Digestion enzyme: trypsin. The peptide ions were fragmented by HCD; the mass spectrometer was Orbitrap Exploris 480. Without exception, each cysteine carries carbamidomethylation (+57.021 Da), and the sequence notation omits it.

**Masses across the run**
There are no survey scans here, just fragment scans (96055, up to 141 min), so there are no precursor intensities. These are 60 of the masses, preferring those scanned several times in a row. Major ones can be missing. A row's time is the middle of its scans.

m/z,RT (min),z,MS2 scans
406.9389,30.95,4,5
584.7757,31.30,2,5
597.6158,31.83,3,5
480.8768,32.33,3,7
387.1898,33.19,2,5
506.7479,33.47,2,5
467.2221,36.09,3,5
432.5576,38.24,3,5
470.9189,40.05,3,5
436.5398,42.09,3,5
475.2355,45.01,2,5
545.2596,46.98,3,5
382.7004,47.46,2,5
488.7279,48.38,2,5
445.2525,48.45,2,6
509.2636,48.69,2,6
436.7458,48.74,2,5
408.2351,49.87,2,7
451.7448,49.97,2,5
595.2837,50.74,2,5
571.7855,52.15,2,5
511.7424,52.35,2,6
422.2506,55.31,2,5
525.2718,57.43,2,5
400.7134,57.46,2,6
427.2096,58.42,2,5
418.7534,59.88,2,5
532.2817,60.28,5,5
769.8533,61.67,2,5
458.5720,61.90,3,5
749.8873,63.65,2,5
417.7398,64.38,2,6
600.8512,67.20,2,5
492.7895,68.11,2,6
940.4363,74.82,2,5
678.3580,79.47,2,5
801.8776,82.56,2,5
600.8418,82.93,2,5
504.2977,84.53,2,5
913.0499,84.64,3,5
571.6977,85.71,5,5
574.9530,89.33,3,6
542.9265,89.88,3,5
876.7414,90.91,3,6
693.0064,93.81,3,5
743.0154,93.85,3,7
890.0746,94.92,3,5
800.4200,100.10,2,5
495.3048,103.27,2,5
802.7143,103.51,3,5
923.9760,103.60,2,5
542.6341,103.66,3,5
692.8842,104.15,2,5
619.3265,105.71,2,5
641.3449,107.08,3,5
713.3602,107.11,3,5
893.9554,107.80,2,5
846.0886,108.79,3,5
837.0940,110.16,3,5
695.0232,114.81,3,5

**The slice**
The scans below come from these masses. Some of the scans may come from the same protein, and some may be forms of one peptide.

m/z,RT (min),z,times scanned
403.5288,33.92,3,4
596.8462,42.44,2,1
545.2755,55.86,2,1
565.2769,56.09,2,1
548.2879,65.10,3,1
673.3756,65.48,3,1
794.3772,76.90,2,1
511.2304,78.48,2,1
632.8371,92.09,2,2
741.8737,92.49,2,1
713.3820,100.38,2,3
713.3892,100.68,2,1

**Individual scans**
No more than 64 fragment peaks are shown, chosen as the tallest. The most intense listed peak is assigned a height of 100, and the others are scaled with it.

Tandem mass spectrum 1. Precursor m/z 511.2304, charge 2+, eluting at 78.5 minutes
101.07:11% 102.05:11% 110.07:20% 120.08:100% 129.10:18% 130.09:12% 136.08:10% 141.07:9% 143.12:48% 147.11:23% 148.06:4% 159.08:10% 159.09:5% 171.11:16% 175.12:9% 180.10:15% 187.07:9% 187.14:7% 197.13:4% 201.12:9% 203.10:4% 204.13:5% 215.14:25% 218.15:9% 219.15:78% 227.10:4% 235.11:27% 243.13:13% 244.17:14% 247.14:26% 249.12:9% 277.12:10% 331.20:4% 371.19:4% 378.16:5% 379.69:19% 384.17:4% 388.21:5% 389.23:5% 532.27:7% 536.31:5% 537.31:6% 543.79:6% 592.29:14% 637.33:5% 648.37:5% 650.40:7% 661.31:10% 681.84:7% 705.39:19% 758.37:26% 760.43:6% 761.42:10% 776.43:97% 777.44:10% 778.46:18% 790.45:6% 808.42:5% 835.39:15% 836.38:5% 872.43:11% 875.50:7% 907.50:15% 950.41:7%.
Fragment annotation: {"147.11": "y1 +K", "592.29": "y4 +CWV", "835.39": "y6 +GW", "950.41": "y7 +D", "187.07": "b2 +AD", "129.10": "y1-H2O", "130.09": "y1-NH3", "159.08": "a2", "159.09": "W immonium"}
Peptide candidates:
1. ADGWCWVK 0.90
Likely interfering peptide: FVAGFIGSPK, charge 2, m/z 511.79; its peaks: y2 244.17, b2 247.14, y3 331.20, y6 648.37, y7 705.39, y8 776.43, y9 875.50

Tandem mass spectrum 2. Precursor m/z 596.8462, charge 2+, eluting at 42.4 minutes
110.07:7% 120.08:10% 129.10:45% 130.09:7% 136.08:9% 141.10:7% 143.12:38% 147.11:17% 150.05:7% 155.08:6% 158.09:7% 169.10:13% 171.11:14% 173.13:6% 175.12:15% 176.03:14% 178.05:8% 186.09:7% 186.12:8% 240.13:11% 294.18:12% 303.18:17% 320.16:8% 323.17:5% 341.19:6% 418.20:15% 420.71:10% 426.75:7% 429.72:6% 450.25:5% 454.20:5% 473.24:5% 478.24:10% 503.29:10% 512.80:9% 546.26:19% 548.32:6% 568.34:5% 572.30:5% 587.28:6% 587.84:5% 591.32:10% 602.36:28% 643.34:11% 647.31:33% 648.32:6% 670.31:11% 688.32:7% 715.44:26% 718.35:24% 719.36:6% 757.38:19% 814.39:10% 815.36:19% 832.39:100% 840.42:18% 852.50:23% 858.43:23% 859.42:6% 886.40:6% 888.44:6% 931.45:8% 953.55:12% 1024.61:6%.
Fragment annotation: {"175.12": "y1 +R", "303.18": "y2 +Q", "503.29": "y4 +TV", "602.36": "y5 +V", "715.44": "y6 +I", "852.50": "y7 +H", "426.75": "y7(2+)", "953.55": "y8 +T", "512.80": "y9(2+) +A", "548.32": "y10(2+) +A", "169.10": "b2 +PA", "240.13": "b3 +A", "341.19": "b4 +T", "478.24": "b5 +H", "591.32": "b6 +I", "158.09": "y1-NH3", "323.17": "b4-H2O", "141.10": "a2", "450.25": "a5", "587.84": "prec-H2O(2+)", "110.07": "H immonium"}
Peptide candidates:
1. PAATHIVTVQR 0.99

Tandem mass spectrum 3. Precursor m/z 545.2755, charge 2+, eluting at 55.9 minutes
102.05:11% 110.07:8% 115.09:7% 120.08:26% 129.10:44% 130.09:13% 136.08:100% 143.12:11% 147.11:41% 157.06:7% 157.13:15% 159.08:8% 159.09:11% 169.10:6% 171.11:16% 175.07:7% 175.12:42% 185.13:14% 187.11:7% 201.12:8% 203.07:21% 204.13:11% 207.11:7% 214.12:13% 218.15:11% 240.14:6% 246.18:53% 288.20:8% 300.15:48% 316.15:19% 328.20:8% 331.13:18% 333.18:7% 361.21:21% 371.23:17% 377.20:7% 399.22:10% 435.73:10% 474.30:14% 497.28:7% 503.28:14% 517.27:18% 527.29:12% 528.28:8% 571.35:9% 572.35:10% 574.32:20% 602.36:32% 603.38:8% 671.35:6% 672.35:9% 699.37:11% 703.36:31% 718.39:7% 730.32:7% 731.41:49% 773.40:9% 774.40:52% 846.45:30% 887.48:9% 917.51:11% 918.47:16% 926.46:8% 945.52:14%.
Fragment annotation: {"147.11": "y1 +K", "204.13": "y2 +G", "333.18": "y3 +E", "503.28": "y5 +GL", "574.32": "y6 +A", "703.36": "y7 +E", "774.40": "y8 +A", "887.48": "y9 +L", "203.07": "b2 +SD", "316.15": "b3 +L", "129.10": "y1-H2O", "130.09": "y1-NH3", "187.11": "y2-NH3", "435.73": "y9-NH3(2+)", "175.07": "a2", "300.15": "int(DLA)", "102.05": "E immonium"}
Peptide candidates:
1. SDLAEAGLEGK 0.99

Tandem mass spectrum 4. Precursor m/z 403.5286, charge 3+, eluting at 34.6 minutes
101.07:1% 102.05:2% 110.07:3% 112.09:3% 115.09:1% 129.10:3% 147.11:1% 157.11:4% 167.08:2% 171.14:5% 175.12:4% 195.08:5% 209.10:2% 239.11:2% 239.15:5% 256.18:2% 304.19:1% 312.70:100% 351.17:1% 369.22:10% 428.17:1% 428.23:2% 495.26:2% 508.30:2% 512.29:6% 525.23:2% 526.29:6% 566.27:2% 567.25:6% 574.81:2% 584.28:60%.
Fragment annotation: none
Peptide candidates: unidentified

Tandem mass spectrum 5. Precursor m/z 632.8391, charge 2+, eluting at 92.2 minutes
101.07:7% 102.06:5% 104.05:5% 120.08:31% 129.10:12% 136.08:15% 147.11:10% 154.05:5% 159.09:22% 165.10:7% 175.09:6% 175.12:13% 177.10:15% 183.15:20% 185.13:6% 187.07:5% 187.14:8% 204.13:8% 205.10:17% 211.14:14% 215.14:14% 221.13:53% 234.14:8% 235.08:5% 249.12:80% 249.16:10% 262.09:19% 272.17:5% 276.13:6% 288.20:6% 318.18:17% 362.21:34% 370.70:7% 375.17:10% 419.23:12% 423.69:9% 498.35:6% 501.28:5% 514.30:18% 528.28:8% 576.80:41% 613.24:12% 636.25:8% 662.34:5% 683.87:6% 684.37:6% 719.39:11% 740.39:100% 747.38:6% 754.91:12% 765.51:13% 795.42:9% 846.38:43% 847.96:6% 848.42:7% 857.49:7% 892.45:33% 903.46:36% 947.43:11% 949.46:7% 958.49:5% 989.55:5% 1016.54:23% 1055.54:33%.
Fragment annotation: {"175.12": "y1 +R", "288.20": "y2 +L", "514.30": "y4 +PE", "740.39": "y6 +PE", "370.70": "y6(2+)", "903.46": "y7 +Y", "1016.54": "y8 +L", "249.12": "b2 +TF", "362.21": "b3 +L", "848.42": "b7", "221.13": "a2", "102.06": "E immonium", "120.08": "F immonium", "136.08": "Y immonium"}
Peptide candidates:
1. TFLYPEPELR 0.90
Likely interfering peptide: IPPYYDSLIGK, charge 2, m/z 633.34; its peaks: y1 147.11, y2 204.13, b2 211.14, y7 795.42, b8 949.46, y8 958.49, y9 1055.54

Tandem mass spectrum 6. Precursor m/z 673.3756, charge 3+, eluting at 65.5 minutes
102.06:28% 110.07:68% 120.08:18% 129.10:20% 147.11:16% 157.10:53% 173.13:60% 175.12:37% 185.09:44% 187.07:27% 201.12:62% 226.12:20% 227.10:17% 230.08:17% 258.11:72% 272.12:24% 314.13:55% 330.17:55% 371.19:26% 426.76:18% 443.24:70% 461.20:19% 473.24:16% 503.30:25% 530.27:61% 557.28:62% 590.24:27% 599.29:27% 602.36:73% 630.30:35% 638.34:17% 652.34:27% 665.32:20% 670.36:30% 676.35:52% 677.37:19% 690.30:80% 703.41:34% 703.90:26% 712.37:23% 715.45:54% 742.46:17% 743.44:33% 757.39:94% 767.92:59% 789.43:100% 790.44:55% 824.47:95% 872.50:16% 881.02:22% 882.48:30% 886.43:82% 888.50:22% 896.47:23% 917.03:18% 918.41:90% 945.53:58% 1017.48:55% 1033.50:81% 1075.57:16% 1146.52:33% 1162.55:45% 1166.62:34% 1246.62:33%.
Against scan 2, the neutral mass is about 825.43 Da heavier. Shared peaks include that scan's y1, y4, y5, y6 and y7(2+). Shifted by that mass: that scan's b4 to 1166.62 (b12 here).
Fragment annotation: {"175.12": "y1 +R", "503.30": "y4 +TVQ", "602.36": "y5 +V", "715.45": "y6 +I", "426.76": "y7(2+) +H", "703.41": "y13(2+)", "767.92": "y14(2+) +E", "824.47": "y15(2+) +L", "881.02": "y16(2+) +L", "187.07": "b2 +AD", "258.11": "b3 +A", "371.19": "b4 +L", "1166.62": "b12", "652.34": "b13(2+) +H", "872.50": "y16-NH3(2+)", "102.06": "E immonium", "110.07": "H immonium"}
Peptide candidates:
1. ADALLEGRPAATHIVTVQR 0.99
Likely interfering peptide: SPEFESLNPNGR, charge 2, m/z 673.82; its peaks: b2 185.09, b3 314.13, y4 443.24, b4 461.20, y5 557.28, b5 590.24, y6 670.36, y7 757.39, y8 886.43, y9 1033.50, y10 1162.55

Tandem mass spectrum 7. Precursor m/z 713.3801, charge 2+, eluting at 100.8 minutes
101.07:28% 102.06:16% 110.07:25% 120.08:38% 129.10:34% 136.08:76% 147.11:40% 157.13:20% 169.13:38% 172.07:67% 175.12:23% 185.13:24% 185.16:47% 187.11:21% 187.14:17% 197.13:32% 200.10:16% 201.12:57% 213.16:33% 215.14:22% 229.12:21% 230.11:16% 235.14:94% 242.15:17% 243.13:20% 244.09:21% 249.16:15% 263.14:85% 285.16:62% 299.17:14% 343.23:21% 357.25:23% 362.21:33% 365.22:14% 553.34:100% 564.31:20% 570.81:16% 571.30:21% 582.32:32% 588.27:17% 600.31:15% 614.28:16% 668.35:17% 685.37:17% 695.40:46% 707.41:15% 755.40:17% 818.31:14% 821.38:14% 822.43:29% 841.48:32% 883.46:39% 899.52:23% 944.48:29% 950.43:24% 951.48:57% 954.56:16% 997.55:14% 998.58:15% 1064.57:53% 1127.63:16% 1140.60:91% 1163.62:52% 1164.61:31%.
Fragment annotation: {"147.11": "y1 +K", "365.22": "y3 +FA", "707.41": "y7", "822.43": "y8 +D", "951.48": "y9 +E", "1064.57": "y10 +L", "1163.62": "y11 +V", "582.32": "y11(2+)", "263.14": "b2 +YV", "362.21": "b3 +V", "129.10": "y1-H2O", "201.12": "y2-NH3", "235.14": "a2", "230.11": "int(GTA)", "102.06": "E immonium", "120.08": "F immonium", "136.08": "Y immonium"}
Peptide candidates:
1. YVVLEDGTAIFAK 0.90

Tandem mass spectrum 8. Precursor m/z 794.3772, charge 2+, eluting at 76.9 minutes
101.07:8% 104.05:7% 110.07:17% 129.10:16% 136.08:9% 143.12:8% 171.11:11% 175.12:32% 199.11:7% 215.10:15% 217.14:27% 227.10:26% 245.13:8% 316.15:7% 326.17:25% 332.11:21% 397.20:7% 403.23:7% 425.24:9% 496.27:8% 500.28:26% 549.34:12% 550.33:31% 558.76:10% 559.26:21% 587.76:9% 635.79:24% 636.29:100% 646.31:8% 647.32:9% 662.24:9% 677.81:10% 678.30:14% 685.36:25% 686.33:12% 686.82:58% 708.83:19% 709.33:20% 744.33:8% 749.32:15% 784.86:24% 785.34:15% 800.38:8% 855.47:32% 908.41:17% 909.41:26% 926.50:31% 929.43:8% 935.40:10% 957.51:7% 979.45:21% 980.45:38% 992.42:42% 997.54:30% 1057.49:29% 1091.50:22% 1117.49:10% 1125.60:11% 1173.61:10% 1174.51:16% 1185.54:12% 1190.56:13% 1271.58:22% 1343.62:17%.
Fragment annotation: {"175.12": "y1 +R", "403.23": "y3 +ID", "500.28": "y4 +P", "685.36": "y6 +GQ", "855.47": "y8 +GL", "926.50": "y9 +A", "997.54": "y10 +A", "1125.60": "y11 +Q", "686.33": "y13(2+) +DM", "332.11": "b3 +DTD", "662.24": "b6 +MQA", "677.81": "y13-NH3(2+)", "326.17": "int(PID)", "101.07": "Q immonium", "104.05": "M immonium"}
Peptide candidates:
1. DTDMQAAGLGQPIDR 0.99
Likely interfering peptide: VAPEVVGWAQCQDK, charge 2, m/z 793.88; its peaks: b2 171.11, b5 496.27, y6 749.32, y7 935.40, y8 992.42, y10 1190.56

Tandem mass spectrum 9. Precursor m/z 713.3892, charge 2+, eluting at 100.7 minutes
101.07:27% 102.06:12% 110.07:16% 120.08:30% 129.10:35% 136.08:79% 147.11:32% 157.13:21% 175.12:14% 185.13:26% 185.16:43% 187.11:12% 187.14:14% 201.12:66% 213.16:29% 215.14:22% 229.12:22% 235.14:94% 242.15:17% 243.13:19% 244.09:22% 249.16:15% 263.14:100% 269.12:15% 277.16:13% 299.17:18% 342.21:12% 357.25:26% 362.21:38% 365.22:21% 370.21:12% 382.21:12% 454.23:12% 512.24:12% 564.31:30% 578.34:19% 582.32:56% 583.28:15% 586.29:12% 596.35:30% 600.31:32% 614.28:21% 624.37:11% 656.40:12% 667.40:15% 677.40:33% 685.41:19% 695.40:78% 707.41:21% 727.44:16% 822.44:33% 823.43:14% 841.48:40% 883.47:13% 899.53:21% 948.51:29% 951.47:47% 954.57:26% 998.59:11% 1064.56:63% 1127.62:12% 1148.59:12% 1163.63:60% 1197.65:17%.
Same precursor as scan 7 and at about the same time. Recurring here: scan 7's y1, y3, y7, y8, y9, y10, y11 and y11(2+).
Fragment annotation: {"147.11": "y1 +K", "365.22": "y3 +FA", "707.41": "y7", "822.44": "y8 +D", "951.47": "y9 +E", "1064.56": "y10 +L", "1163.63": "y11 +V", "582.32": "y11(2+)", "263.14": "b2 +YV", "362.21": "b3 +V", "129.10": "y1-H2O", "201.12": "y2-NH3", "235.14": "a2", "157.13": "int(AI-CO)", "185.13": "int(AI)", "185.16": "int(VL-CO)", "213.16": "int(VL)", "215.14": "int(LE-CO)", "243.13": "int(LE)", "102.06": "E immonium", "120.08": "F immonium", "136.08": "Y immonium"}
Peptide candidates:
1. YVVLEDGTAIFAK 0.90
Likely interfering peptide: DIDQLNAGLEPLK, charge 2, m/z 713.38; its peaks: b2 229.12, y3 357.25, y6 656.40, y7 727.44, y8 841.48, y11 1197.65

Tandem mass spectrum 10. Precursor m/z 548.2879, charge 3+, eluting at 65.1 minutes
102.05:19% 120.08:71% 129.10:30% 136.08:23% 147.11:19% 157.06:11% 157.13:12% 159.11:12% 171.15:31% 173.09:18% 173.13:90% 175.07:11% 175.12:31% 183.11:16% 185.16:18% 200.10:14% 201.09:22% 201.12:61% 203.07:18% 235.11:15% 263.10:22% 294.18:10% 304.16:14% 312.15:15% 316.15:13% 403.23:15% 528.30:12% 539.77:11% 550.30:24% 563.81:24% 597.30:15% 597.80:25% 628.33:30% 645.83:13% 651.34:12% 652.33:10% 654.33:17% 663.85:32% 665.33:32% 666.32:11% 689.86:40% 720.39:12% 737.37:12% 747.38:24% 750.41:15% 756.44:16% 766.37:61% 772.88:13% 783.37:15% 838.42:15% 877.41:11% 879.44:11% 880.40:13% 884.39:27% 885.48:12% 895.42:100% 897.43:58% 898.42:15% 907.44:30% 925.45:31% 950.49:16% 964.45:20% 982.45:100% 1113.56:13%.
Fragment annotation: {"175.12": "y1 +R", "756.44": "y7", "885.48": "y8 +E", "528.30": "y10(2+) +GL", "563.81": "y11(2+) +A", "628.33": "y12(2+) +E", "663.85": "y13(2+) +A", "720.39": "y14(2+) +L", "203.07": "b2 +SD", "316.15": "b3 +L", "175.07": "a2", "102.05": "E immonium"}
Peptide candidates:
1. SDLAEAGLEGKVEAPR as its M+1 isotope 0.90

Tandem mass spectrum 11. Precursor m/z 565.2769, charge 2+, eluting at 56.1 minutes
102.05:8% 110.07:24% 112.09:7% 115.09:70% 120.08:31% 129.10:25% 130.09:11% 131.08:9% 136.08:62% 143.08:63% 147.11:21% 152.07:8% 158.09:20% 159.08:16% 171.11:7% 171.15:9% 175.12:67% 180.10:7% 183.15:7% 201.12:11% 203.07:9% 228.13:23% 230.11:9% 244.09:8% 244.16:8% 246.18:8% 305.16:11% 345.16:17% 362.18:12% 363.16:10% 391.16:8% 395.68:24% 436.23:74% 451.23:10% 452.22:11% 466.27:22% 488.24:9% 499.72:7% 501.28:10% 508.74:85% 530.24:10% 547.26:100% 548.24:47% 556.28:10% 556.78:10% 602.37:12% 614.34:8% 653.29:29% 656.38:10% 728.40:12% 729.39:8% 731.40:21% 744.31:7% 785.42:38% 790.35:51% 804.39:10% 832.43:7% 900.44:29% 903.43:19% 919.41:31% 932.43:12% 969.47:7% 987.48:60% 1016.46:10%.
Fragment annotation: {"147.11": "y1 +K", "246.18": "y2 +V", "466.27": "y4 +GY", "728.40": "y6 +YV", "785.42": "y7 +G", "900.44": "y8 +D", "987.48": "y9 +S", "143.08": "b2 +AA", "230.11": "b3 +S", "129.10": "y1-H2O", "130.09": "y1-NH3", "969.47": "y9-H2O", "115.09": "a2", "136.08": "Y immonium"}
Peptide candidates:
1. AASDGYVGYVK 0.99

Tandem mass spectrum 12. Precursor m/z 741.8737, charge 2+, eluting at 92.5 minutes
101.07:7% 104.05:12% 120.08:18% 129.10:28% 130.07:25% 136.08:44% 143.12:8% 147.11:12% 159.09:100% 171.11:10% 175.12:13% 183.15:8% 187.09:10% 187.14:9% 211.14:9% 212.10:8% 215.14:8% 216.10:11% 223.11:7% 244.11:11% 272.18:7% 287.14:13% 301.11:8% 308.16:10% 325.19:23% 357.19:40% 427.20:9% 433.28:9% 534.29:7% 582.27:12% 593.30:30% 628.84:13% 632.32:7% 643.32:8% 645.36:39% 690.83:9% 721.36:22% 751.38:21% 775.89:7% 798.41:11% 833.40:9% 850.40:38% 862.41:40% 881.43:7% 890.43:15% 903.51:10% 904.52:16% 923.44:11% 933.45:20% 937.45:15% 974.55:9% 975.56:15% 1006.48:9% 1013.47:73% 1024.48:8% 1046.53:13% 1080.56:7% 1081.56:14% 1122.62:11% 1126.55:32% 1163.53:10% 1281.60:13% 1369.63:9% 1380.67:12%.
Fragment annotation: {"175.12": "y1 +R", "593.30": "y5", "721.36": "y6 +Q", "850.40": "y7 +E", "1013.47": "y8 +Y", "1126.55": "y9 +L", "1369.63": "y11 +GW", "171.11": "b2 +IG", "357.19": "b3 +W", "890.43": "b7", "143.12": "a2", "244.11": "int(GW)", "101.07": "Q immonium", "136.08": "Y immonium", "159.09": "W immonium"}
Peptide candidates:
1. IGWLYEQPTGYR 0.99
Likely interfering peptide: NPIPPTMWSYNDAVVDDKYDPDASKK, charge 4, m/z 742.35; its peaks: y1 147.11, b2 212.10, b3 325.19, y4 433.28, y6 645.36, b7 751.38, y8 923.44, y11 1281.60, y12 1380.67

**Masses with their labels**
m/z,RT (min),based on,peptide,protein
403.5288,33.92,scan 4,unknown,-
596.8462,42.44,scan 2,PAATHIVTVQR,Dipeptidyl-peptidase (Q1MMT9)
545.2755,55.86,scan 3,SDLAEAGLEGK,Dipeptidyl-peptidase (Q1MMT9)
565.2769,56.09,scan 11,AASDGYVGYVK,Dipeptidyl-peptidase (Q1MMT9)
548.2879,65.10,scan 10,SDLAEAGLEGKVEAPR as its M+1 isotope,Dipeptidyl-peptidase (Q1MMT9)
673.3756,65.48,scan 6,ADALLEGRPAATHIVTVQR,Dipeptidyl-peptidase (Q1MMT9)
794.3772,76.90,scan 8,DTDMQAAGLGQPIDR,Dipeptidyl-peptidase (Q1MMT9)
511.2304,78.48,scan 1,ADGWCWVK,Dipeptidyl-peptidase (Q1MMT9)
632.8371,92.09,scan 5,TFLYPEPELR,Dipeptidyl-peptidase (Q1MMT9)
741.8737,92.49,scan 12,IGWLYEQPTGYR,Dipeptidyl-peptidase (Q1MMT9)
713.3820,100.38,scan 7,YVVLEDGTAIFAK,Dipeptidyl-peptidase (Q1MMT9)
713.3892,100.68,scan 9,YVVLEDGTAIFAK,Dipeptidyl-peptidase (Q1MMT9)

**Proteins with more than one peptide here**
- Scans 1, 2, 3, 5, 6, 7, 8, 9, 10, 11 and 12: 10 peptides of Dipeptidyl-peptidase (RL0224, Q1MMT9, Rhizobium johnstonii). These scans cover residues 13-28, 70-117, 143-155, 210-224 and 270-281 of its 285 residues.